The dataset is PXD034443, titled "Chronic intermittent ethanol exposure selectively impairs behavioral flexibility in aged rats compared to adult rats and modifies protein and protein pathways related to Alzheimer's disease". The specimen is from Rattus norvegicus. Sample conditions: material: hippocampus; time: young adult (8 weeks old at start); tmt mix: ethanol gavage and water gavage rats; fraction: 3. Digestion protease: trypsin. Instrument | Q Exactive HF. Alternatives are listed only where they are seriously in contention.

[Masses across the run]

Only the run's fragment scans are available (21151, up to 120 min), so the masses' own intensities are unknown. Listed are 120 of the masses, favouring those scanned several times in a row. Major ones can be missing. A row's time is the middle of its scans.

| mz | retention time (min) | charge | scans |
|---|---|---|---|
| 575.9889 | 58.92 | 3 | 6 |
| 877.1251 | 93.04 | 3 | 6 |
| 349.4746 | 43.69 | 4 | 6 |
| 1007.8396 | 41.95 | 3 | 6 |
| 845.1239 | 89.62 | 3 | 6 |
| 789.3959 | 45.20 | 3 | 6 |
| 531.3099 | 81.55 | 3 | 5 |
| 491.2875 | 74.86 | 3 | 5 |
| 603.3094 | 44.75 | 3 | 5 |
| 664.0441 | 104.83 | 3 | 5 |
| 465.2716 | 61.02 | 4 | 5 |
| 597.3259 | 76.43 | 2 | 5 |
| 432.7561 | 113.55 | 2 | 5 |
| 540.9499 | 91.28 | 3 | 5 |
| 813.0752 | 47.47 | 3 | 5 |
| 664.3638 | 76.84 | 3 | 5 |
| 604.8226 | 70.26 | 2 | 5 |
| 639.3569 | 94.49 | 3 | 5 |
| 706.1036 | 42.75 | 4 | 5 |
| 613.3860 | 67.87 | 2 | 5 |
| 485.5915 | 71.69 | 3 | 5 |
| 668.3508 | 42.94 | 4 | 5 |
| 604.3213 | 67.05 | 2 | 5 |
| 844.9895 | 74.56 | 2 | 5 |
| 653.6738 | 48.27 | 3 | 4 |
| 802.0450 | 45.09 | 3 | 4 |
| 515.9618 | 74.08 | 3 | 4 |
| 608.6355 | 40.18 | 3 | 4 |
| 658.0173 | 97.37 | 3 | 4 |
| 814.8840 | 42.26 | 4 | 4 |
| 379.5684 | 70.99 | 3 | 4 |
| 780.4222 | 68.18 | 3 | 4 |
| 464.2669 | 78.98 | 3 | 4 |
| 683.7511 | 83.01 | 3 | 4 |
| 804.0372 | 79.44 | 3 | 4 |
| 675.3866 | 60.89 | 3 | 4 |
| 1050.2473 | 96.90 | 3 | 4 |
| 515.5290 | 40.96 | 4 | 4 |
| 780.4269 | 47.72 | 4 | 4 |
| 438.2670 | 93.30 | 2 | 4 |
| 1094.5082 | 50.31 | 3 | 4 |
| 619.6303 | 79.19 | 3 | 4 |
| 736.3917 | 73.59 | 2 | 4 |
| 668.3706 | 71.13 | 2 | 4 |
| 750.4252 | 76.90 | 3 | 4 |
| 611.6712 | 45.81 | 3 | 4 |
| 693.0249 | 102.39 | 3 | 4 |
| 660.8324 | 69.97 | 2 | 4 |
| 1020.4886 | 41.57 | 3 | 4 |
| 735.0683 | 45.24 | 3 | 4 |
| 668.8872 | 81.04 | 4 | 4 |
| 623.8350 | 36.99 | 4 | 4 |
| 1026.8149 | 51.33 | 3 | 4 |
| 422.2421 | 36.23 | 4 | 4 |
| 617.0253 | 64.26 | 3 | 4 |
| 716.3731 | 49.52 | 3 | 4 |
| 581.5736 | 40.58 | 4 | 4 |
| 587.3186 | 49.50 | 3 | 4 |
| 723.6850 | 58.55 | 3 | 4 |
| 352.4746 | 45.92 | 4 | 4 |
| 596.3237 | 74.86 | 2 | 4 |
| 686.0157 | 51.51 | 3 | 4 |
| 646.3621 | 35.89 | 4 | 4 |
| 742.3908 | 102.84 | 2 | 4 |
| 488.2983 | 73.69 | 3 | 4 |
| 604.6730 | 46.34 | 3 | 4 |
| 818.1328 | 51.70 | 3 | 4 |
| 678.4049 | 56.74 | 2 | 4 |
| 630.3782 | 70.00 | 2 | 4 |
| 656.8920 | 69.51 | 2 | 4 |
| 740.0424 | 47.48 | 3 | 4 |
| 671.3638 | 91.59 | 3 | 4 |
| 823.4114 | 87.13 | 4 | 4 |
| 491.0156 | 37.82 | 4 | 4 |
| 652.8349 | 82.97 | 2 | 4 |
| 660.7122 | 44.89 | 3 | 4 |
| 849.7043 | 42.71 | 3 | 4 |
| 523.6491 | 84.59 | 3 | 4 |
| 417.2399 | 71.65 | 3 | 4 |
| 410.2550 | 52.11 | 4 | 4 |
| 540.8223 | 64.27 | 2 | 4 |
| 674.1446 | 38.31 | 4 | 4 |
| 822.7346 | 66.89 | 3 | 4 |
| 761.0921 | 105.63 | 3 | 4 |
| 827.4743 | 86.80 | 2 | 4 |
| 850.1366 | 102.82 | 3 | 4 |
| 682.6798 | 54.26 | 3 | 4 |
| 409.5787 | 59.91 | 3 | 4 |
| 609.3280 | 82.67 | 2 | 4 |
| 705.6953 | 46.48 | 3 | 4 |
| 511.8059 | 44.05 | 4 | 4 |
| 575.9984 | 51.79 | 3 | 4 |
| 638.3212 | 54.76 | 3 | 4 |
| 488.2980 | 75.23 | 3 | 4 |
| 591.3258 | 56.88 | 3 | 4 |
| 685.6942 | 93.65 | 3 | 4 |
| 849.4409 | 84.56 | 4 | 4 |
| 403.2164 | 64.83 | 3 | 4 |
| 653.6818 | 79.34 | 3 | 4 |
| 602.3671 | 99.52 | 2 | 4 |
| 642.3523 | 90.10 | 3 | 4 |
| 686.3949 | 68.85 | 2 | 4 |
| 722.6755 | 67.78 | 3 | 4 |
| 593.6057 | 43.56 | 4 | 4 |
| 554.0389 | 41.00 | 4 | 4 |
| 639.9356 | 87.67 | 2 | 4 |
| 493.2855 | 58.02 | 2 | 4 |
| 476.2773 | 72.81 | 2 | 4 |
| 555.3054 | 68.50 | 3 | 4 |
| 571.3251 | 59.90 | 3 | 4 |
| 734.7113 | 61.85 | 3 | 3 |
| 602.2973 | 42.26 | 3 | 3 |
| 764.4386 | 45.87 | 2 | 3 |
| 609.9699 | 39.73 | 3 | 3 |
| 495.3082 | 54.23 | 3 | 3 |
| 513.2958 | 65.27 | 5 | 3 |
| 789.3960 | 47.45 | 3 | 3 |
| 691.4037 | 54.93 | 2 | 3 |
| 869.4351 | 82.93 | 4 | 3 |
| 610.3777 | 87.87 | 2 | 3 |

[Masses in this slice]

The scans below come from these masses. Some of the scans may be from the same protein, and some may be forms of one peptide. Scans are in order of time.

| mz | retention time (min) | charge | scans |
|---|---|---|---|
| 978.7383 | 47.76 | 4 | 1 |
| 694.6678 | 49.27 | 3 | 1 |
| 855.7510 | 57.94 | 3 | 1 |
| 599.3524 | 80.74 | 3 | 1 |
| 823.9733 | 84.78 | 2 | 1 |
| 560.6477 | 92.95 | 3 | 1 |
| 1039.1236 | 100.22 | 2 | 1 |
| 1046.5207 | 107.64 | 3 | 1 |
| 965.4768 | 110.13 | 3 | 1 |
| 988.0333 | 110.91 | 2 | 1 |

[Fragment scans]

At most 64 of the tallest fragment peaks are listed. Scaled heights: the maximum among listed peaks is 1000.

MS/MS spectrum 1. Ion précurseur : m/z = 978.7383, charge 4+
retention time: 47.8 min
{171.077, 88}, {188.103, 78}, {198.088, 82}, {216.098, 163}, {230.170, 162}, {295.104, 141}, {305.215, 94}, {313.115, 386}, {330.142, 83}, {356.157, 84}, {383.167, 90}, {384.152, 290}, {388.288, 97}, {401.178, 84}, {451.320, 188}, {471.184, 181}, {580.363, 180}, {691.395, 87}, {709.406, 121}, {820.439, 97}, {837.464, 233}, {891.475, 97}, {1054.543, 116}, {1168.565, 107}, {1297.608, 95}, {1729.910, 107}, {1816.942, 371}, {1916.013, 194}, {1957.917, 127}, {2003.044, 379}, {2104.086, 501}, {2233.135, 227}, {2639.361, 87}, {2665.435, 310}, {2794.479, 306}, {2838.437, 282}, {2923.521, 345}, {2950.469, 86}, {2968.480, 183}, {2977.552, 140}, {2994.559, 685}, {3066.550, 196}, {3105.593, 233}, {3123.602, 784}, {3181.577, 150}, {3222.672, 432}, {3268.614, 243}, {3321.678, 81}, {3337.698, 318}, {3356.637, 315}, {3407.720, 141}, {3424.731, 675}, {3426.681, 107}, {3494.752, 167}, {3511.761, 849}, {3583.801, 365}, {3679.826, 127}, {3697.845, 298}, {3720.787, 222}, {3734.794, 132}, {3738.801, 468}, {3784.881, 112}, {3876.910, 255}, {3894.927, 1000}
Top candidate: QSNASSDVEAEEK[+304.2071]ETSVSK[+304.2071]EDTDQEEK[+304.2071]
Confidence in the match: 99%
Identified fragments:
3511.76 y23
3123.60 y19
2994.56 y18
3424.73 y22
2104.09 y13
3222.67 y20
313.12 b3-17
2003.04 y12
1816.94 y10
2923.52 y17
3337.70 y21
2665.44 y15
2794.48 y16
384.15 b4-17
837.46 y4
3105.59 y19-18
2233.14 y14
1916.01 y11
451.32 y1
471.18 b5-17
580.36 y2
3494.75 y23-17
216.10 b2
3407.72 y22-17
2977.55 y18-17
3679.83 y25-17
709.41 y3
1168.57 y7
1729.91 y9
820.44 y4-17
1297.61 y8
305.22 cleaved tag
383.17 b4-18
691.40 y3-18
401.18 b4
330.14 b3
198.09 b2-18
188.10 a2

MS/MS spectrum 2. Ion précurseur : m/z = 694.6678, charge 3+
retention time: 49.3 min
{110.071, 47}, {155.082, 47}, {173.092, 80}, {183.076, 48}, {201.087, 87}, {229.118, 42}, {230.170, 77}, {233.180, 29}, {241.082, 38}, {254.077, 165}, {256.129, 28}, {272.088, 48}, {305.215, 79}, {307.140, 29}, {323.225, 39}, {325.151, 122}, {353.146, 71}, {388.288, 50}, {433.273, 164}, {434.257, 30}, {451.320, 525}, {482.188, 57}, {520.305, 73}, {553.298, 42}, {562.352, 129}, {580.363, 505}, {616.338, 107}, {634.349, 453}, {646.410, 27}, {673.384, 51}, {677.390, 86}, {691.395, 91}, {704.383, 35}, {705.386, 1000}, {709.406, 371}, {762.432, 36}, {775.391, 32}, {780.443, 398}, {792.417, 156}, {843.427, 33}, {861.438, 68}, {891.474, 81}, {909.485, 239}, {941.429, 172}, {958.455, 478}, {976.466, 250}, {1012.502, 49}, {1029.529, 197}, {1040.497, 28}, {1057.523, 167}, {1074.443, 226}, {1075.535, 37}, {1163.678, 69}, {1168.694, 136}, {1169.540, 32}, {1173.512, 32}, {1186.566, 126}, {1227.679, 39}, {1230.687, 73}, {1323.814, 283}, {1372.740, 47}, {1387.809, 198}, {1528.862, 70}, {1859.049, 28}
Compared with scan 1, this peptide measures about 1829.94 Da lighter. Shared peaks include that scan's y1, y2 and y3.
Top candidate: [+304.2071]-QSNASS[+79.9663]DVEAEEK[+304.2071]
Confidence in the match: 99%
Identified fragments:
705.39 b4
451.32 y1
580.36 y2
634.35 b3
780.44 y4
709.41 y3
976.47 b7-98
909.49 y5
1074.44 b7
433.27 b1
792.42 b5
562.35 y2-18
616.34 b3-18
691.40 y3-18
201.09 int(EA)
677.39 a4
891.47 y5-18
173.09 int(EA-28)
305.22 cleaved tag
520.31 b2
861.44 b6-98
183.08 int(EA-18)
229.12 int(VE)
1075.54 b8-98
762.43 y4-18
775.39 b5-17
1173.51 b8

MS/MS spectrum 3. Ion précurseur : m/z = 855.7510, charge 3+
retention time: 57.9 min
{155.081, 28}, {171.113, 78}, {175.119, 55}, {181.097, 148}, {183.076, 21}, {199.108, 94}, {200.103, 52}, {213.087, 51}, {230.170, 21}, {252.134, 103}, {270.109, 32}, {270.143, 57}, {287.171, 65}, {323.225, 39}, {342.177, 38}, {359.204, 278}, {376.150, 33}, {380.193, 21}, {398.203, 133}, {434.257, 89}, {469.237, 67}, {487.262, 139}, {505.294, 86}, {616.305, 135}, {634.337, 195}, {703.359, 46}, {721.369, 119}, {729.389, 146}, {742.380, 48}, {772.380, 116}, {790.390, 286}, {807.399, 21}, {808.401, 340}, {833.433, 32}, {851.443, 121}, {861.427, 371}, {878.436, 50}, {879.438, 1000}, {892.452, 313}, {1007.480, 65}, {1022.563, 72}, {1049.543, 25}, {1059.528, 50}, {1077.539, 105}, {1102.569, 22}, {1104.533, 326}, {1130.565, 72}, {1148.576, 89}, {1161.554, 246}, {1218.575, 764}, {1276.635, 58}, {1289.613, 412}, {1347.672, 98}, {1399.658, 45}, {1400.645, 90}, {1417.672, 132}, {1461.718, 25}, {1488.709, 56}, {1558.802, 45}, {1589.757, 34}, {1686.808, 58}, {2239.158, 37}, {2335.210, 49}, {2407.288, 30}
Top candidate: [+304.2071]-EAESSAPTAQAGGPDYLEQPSR
Confidence in the match: 99%
Identified fragments:
879.44 b6
1218.58 y11
1289.61 y12
861.43 b6-18
808.40 b5
1104.53 y9
892.45 y7
790.39 b5-18
359.20 y3
1161.55 y10
634.34 b3
181.10 int(PT-18)
729.39 y6
487.26 y4
616.31 y5
398.20 int(PTAQ)
1417.67 y13
851.44 a6
721.37 b4
1077.54 b8
252.13 int(APT-18)
1347.67 b11
199.11 int(PT)
1400.65 y13-17
1148.58 b9
434.26 b1
505.29 b2
171.11 int(PT-28)
1130.57 b9-18
1007.48 y8
1276.64 b10
1686.81 y16
270.14 int(APT)
1488.71 y14
175.12 y1
200.10 int(AQ)
213.09 int(PD)
1059.53 b8-18
703.36 b4-18
1399.66 y13-18
342.18 y3-17
1589.76 y15
376.15 int(PDY)
270.11 int(GPD)
155.08 int(GP)
1461.72 b13
1049.54 a8

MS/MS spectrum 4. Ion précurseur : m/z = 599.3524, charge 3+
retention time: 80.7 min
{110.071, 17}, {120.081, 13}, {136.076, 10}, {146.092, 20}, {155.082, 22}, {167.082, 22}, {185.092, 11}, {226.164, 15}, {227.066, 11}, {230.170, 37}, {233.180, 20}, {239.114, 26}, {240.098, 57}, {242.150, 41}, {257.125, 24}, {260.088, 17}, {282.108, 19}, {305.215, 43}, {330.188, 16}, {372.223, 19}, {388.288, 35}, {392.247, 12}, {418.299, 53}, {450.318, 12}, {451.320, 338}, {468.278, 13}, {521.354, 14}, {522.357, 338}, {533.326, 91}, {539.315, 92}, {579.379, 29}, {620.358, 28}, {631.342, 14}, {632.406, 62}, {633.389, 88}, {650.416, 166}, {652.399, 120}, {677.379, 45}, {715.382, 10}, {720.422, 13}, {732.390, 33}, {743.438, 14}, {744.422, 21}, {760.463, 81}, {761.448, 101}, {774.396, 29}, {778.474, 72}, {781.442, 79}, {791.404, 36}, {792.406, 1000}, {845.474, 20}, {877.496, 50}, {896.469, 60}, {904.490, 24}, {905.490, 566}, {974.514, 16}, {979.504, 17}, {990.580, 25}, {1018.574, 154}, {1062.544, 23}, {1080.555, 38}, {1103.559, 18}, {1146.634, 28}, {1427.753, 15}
Top candidate: [+304.2071]-LDSGDLLQQAK[+304.2071]
Confidence in the match: 99%
Identified fragments:
792.41 b5
905.49 b6
451.32 y1
522.36 y2
650.42 y3
1018.57 b7
761.45 y4-17
533.33 b2
633.39 y3-17
760.46 y4-18
778.47 y4
632.41 y3-18
418.30 b1
877.50 a6
677.38 b4
305.22 cleaved tag
242.15 int(LQ)
774.40 b5-18
620.36 b3
1146.63 b8
990.58 a7
257.13 int(QQ)
260.09 int(DSG)
226.16 y1^2+
Likely interfering peptide: [+304.2071]-YYTLEEIQK[+304.2071] [z=3] - y2 579.38, b2 631.34, b3 732.39, b4 845.47, b5 974.51, b6 1103.56

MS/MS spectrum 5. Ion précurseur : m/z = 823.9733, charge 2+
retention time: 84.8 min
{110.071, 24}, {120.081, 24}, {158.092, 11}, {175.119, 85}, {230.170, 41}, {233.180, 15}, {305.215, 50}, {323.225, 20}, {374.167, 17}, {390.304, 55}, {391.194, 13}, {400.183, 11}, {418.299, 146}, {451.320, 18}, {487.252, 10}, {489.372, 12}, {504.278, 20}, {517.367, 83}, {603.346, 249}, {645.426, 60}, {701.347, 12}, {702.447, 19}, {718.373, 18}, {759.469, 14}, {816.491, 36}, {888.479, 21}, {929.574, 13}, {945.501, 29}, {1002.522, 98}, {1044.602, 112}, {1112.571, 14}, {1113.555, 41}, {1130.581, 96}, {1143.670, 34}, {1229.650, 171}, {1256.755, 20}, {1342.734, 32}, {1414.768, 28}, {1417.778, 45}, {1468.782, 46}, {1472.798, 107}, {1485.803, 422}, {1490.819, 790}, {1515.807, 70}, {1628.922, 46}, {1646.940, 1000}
Top candidate: [+304.2071]-LVQGGGLDVLSER
Confidence in the match: 99%
Identified fragments:
1646.94 precursor
603.35 y5
1229.65 y12
418.30 b1
1044.60 b8
1002.52 y10
1130.58 y11
175.12 y1
517.37 b2
645.43 b3
390.30 a1
305.22 cleaved tag
1113.56 y11-17
816.49 b6
1143.67 b9
945.50 y9
888.48 y8
504.28 y4
1256.76 b10
702.45 b4
718.37 y6
374.17 y3-17
1112.57 y11-18
759.47 b5
391.19 y3
929.57 b7
489.37 a2
701.35 y6-17
158.09 y1-17
487.25 y4-17

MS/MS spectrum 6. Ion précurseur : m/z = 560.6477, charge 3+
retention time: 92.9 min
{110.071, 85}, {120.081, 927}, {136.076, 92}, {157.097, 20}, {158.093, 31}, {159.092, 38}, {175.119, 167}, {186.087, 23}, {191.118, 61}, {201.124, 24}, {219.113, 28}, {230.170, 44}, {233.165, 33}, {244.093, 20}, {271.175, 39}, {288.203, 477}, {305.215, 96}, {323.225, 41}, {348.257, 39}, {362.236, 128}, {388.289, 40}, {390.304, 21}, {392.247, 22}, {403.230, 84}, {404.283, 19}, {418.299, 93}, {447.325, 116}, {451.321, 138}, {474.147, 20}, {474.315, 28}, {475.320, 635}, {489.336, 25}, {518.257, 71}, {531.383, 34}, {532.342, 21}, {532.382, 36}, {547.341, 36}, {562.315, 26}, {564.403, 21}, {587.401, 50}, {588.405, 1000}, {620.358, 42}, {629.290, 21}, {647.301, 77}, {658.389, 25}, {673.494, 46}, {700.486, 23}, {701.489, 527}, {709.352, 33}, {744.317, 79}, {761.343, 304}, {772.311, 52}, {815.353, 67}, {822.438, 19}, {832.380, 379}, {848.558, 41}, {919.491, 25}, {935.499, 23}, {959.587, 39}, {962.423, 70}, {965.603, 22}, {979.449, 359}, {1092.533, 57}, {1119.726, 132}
Top candidate: [+304.2071]-GIIIFANEDDIR
Confidence in the match: 99%
Identified fragments:
588.41 b3
120.08 Imm-F
475.32 b2
701.49 b4
288.20 y2
832.38 y7
979.45 y8
761.34 y6
175.12 y1
362.24 b1
447.33 a2
305.22 cleaved tag
403.23 y3
744.32 y6-17
647.30 y5
518.26 y4
962.42 y8-17
815.35 y7-17
191.12 int(FA-28)
1092.53 y9
673.49 a4
848.56 b5
271.18 y2-17
158.09 y1-17
219.11 int(FA)
186.09 int(AN)
629.29 y5-18
244.09 int(NE)
474.15 int(NEDD)

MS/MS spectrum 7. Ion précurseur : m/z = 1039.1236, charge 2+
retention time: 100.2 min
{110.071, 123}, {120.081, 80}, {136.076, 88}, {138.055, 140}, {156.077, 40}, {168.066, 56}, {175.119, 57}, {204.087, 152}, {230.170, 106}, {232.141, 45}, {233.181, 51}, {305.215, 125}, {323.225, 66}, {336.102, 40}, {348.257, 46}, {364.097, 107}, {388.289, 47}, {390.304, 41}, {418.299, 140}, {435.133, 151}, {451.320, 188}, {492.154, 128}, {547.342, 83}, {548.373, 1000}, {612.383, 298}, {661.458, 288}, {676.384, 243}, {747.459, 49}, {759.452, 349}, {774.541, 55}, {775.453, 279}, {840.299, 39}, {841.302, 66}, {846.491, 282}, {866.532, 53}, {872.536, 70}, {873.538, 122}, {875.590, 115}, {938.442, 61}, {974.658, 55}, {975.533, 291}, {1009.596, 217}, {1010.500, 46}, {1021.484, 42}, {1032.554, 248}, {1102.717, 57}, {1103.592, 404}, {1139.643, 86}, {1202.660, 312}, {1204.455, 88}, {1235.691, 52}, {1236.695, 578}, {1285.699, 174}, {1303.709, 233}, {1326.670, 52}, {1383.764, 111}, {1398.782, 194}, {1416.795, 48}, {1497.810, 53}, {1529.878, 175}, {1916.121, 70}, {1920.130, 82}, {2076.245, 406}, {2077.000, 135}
Top candidate: [+304.2071]-LEEVAEGAVTILPK[+304.2071]
Confidence in the match: 99%
Identified fragments:
548.37 y2
1103.59 b8
1202.66 b9
975.53 b6
661.46 y3
846.49 b5
775.45 b4
1032.55 b7
676.38 b3
1303.71 b10
1398.78 b11-18
451.32 y1
1529.88 b12
1285.70 b10-18
418.30 b1
305.22 cleaved tag
875.59 y5
547.34 b2
1102.72 y8
974.66 y6
774.54 y4
747.46 a4
1416.80 b11
390.30 a1

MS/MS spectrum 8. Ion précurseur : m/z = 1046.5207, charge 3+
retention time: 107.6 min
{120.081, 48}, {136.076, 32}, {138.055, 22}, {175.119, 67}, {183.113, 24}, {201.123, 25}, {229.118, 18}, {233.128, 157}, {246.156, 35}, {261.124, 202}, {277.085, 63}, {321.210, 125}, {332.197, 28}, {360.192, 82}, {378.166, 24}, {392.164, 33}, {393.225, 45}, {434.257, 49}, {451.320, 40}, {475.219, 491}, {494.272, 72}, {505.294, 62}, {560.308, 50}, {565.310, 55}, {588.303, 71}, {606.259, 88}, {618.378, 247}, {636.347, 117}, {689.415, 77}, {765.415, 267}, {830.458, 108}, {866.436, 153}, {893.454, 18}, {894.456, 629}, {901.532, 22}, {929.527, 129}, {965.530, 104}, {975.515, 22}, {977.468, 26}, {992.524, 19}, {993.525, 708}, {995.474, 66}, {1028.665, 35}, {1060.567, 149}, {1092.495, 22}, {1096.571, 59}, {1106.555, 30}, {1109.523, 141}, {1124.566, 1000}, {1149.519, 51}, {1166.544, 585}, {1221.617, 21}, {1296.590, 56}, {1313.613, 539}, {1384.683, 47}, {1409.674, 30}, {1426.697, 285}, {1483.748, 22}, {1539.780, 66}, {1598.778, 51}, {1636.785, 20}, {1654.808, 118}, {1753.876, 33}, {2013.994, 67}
Top candidate: [+304.2071]-EALM[+15.9949]EVMPYVDILFGNETEAATFAR
Confidence in the match: 99%
Identified fragments:
1124.57 b7
993.53 b6
894.46 b5
1166.54 y11
1313.61 y12
475.22 int(PYVD)
1426.70 y13
765.42 b4
618.38 b3
261.12 int(PY)
233.13 int(PY-28)
866.44 y8
1060.57 b7-64
1109.52 y10
929.53 b6-64
1654.81 y15
636.35 y6
830.46 b5-64
965.53 a6
360.19 int(PYV)
494.27 y4
588.30 int(PYVDI)
2013.99 y18
175.12 y1
995.47 y9
1539.78 y14
277.09 int(M[+15.9949]E)
505.29 b2
1096.57 a7
1296.59 y12-17
565.31 y5
1149.52 y11-17
1598.78 b11
434.26 b1
120.08 Imm-F
1384.68 b9
393.23 y3
246.16 y2
1753.88 y16
392.16 int(MPY)
136.08 Imm-Y
1409.67 y13-17
1106.56 b7-18
977.47 y9-18
201.12 int(EV-28)
378.17 int(YVD)
1092.50 y10-17
1483.75 b10
975.52 b6-18
1221.62 b8
1636.79 y15-18
229.12 int(EV)

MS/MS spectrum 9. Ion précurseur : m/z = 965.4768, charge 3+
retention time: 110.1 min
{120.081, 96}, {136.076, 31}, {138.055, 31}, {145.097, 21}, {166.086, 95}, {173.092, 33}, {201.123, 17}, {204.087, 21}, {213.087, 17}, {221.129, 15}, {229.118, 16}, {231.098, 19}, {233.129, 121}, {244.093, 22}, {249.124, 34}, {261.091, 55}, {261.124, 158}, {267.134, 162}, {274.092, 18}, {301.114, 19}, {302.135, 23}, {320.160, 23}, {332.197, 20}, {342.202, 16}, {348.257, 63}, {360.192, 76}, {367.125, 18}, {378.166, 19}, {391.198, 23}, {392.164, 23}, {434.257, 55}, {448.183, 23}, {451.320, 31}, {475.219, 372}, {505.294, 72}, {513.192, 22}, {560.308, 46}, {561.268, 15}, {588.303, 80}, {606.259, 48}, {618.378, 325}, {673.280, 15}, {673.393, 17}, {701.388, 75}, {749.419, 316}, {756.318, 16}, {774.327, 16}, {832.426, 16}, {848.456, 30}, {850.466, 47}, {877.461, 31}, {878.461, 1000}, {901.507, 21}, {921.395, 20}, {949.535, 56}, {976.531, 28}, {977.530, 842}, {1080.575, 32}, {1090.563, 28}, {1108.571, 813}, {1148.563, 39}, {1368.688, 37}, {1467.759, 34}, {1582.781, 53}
Relative to scan 8, this peptide measures about 243.13 Da lighter. The peaks in common include that scan's b1, b2 and b3.
Top candidate: [+304.2071]-EALMEVMPYVDILFGNETEAATF
Confidence in the match: 99%
Identified fragments:
878.46 b5
977.53 b6
1108.57 b7
475.22 int(PYVD)
618.38 b3
749.42 b4
267.13 y2
261.12 int(PY)
233.13 int(PY-28)
120.08 Imm-F
166.09 y1
588.30 int(PYVDI)
360.19 int(PYV)
701.39 int(PYVDIL)
505.29 b2
949.54 a6
261.09 int(ME)
434.26 b1
1582.78 b11
850.47 a5
1368.69 b9
249.12 y2-18
1467.76 b10
173.09 int(AT)
1080.58 a7
136.08 Imm-Y
1090.56 b7-18
392.16 int(MPY)
302.14 int(TEA)
448.18 int(FGNE)
320.16 y3-18
391.20 y4-18
244.09 int(NE)
145.10 int(AT-28)
921.40 y9-18
231.10 int(ET)
301.11 int(GNE)
378.17 int(YVD)
213.09 int(ET-18)
201.12 int(EV-28)
229.12 int(EV)
342.20 int(DIL)

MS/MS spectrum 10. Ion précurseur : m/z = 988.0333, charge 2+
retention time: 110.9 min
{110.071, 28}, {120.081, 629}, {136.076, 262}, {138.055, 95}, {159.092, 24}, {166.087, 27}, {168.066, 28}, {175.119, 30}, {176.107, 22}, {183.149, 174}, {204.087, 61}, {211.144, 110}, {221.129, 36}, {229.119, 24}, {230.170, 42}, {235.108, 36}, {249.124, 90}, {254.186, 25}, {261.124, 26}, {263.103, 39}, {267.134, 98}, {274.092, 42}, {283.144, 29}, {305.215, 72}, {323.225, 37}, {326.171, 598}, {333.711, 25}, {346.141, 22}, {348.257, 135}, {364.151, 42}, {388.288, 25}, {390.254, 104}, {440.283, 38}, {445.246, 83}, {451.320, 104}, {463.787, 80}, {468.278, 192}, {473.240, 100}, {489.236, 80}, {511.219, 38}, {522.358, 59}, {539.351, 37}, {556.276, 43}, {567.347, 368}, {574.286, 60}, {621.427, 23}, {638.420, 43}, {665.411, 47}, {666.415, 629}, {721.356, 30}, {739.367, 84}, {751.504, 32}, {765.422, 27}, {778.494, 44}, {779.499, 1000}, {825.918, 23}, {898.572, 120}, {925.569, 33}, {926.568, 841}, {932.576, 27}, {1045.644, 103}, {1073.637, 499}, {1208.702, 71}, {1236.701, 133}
Top candidate: [+304.2071]-YVVLFFYPLDFTF
Confidence in the match: 99%
Identified fragments:
779.50 b4
926.57 b5
666.42 b3
120.08 Imm-F
326.17 int(PLD)
1073.64 b6
567.35 b2
136.08 Imm-Y
468.28 b1
183.15 int(PL-28)
1236.70 b7
898.57 a5
211.14 int(PL)
1045.64 a6
473.24 int(PLDF)
267.13 y2
249.12 y2-18
739.37 y6
489.24 int(YPLD)
305.22 cleaved tag
1208.70 a7
574.29 int(PLDFT)
638.42 a3
364.15 int(DFT)
263.10 int(DF)
440.28 a1
511.22 y4-18
539.35 a2
235.11 int(DF-28)
751.50 a4
721.36 y6-18
166.09 y1
261.12 int(YP)
229.12 int(LD)
346.14 int(DFT-18)

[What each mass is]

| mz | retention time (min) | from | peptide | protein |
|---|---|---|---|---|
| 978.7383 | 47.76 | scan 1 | QSNASSDVEAEEK[+304.2071]ETSVSK[+304.2071]EDTDQEEK[+304.2071] | Psip1 |
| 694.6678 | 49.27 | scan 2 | [+304.2071]-QSNASS[+79.9663]DVEAEEK[+304.2071] | Psip1 |
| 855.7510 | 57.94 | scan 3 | [+304.2071]-EAESSAPTAQAGGPDYLEQPSR | Usp25 |
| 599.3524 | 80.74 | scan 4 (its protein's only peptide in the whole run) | [+304.2071]-LDSGDLLQQAK[+304.2071] | Naprt (rests on one peptide) |
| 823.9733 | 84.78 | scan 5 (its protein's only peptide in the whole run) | [+304.2071]-LVQGGGLDVLSER | Ncoa1 (rests on one peptide) |
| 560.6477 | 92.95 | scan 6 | [+304.2071]-GIIIFANEDDIR | Grm4 (or a close relative) |
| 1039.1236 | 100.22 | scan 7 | [+304.2071]-LEEVAEGAVTILPK[+304.2071] | Grm4 |
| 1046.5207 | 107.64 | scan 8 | [+304.2071]-EALM[+15.9949]EVMPYVDILFGNETEAATFAR | Adk |
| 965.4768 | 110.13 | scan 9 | [+304.2071]-EALMEVMPYVDILFGNETEAATF | Adk |
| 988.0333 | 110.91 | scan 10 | [+304.2071]-YVVLFFYPLDFTF | Peroxiredoxin-2 (A6IY45) |

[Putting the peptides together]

- Scans 1 and 2: 2 peptides of PC4 and SFRS1-interacting protein (Psip1, Q812D1). These scans cover residues 101-127 of its 528 residues.
- Scans 6 and 7: 2 peptides of Metabotropic glutamate receptor 4 (Grm4, P31423). These scans cover residues 280-291 and 324-337 of its 912 residues. 1 of the peptides could also come from a close relative.
- Scans 8 and 9: 2 peptides of Adenosine kinase (Adk, Q64640). These scans cover residues 224-248 of its 361 residues.